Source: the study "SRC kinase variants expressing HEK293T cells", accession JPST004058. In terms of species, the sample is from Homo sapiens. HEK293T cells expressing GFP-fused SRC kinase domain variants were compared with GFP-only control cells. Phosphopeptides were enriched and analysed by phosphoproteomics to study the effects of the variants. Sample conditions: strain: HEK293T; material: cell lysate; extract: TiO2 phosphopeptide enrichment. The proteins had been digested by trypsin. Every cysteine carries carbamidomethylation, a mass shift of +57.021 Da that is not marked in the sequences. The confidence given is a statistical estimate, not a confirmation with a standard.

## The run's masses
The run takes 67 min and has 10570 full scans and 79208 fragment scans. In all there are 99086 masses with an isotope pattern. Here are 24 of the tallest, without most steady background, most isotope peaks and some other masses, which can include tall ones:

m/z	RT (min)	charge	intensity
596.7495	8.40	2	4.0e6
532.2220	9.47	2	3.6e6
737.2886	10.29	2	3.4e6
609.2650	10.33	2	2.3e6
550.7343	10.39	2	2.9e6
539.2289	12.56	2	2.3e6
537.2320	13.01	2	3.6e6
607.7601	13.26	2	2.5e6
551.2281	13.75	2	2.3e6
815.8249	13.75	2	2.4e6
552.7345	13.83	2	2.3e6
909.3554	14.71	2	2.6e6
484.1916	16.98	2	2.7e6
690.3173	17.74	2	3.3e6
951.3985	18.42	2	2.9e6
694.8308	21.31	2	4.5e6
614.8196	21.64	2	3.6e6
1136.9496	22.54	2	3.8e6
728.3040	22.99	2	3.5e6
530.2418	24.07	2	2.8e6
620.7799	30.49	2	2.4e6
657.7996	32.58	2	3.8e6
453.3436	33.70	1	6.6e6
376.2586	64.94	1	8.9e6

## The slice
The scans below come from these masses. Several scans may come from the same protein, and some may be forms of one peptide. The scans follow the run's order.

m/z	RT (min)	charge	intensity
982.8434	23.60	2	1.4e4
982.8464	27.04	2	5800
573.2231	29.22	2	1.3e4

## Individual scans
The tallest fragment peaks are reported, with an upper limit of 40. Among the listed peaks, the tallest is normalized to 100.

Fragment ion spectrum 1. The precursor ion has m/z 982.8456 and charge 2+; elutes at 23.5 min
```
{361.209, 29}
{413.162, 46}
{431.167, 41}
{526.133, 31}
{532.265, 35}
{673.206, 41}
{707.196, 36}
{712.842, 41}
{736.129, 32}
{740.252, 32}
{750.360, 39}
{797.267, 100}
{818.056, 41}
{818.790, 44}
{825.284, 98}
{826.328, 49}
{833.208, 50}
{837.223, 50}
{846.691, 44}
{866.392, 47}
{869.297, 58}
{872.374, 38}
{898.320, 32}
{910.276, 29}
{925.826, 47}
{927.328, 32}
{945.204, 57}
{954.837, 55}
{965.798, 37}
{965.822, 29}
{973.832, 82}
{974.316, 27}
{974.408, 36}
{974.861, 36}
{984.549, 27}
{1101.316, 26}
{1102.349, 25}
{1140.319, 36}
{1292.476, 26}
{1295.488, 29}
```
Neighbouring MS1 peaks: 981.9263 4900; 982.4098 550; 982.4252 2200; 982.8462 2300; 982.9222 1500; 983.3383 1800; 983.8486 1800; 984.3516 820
Matched peaks:
825.28 → y15^2
973.83 → precursor-18^2
925.83 → y18^2
673.21 → b8
1140.32 → b12-18
974.41 → y10-18
532.27 → y5
974.32 → precursor-17^2
1292.48 → y12
1101.32 → b11
Best match: GGGGSGGY[+79.9663]Y[+79.9663]GQGGMSGGGWR [probable, 85%]

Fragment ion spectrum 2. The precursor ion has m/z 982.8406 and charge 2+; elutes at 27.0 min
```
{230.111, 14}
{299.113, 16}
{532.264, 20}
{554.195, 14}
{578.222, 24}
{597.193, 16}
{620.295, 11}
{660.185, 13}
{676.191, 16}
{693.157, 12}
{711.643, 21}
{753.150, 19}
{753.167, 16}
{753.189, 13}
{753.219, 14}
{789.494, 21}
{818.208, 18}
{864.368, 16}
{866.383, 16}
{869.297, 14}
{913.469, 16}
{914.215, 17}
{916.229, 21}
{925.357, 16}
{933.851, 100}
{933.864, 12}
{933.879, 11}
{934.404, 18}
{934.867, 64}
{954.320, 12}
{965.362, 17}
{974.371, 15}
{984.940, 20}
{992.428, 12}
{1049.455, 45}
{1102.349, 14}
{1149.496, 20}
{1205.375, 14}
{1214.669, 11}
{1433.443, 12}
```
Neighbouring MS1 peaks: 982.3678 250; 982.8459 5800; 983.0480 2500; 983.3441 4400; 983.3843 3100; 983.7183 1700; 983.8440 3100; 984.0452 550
Matched peaks:
933.85 → precursor-98^2
1049.46 → y11
916.23 → b9
532.26 → y5
753.17 → b8
864.37 → y9
992.43 → y10
954.32 → y19^2
1433.44 → b15
Best match: GGGGS[+79.9663]GGY[+79.9663]YGQGGMSGGGWR [likely, 70%]; alternatively GGGGSGGY[+79.9663]Y[+79.9663]GQGGMSGGGWR [unlikely, 15%]
Same sequence; the site is what is uncertain.

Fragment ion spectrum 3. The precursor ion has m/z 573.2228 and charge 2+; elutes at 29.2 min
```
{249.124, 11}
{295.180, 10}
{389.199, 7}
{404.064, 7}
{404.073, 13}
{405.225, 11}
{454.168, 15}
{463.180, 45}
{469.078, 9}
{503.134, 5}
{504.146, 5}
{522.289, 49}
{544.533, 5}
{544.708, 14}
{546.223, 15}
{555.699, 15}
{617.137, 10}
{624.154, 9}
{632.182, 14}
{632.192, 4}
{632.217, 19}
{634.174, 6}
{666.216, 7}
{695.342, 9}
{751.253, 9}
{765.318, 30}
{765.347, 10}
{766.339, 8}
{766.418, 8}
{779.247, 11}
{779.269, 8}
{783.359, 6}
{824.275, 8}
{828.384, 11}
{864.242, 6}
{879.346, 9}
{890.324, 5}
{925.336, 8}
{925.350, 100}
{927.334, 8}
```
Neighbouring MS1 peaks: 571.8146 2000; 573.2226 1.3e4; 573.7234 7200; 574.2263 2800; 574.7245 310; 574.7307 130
Matched peaks:
925.35 → y6
522.29 → y4
463.18 → y6^2
765.32 → y5
454.17 → y6-18^2
544.71 → y7^2
624.15 → b4
404.06 → internal-CY[+79.9663]
503.13 → internal-CY[+79.9663]V
Best match: GYCY[+79.9663]VEFK [confident, 99%]

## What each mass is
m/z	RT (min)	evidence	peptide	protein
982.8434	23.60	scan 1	GGGGSGGY[+79.9663]Y[+79.9663]GQGGMSGGGWR	HNRNPH3
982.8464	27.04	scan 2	GGGGS[+79.9663]GGY[+79.9663]YGQGGMSGGGWR (site uncertain)	HNRNPH3
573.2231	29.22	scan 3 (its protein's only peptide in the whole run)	GYCY[+79.9663]VEFK	SART3 (rests on one peptide)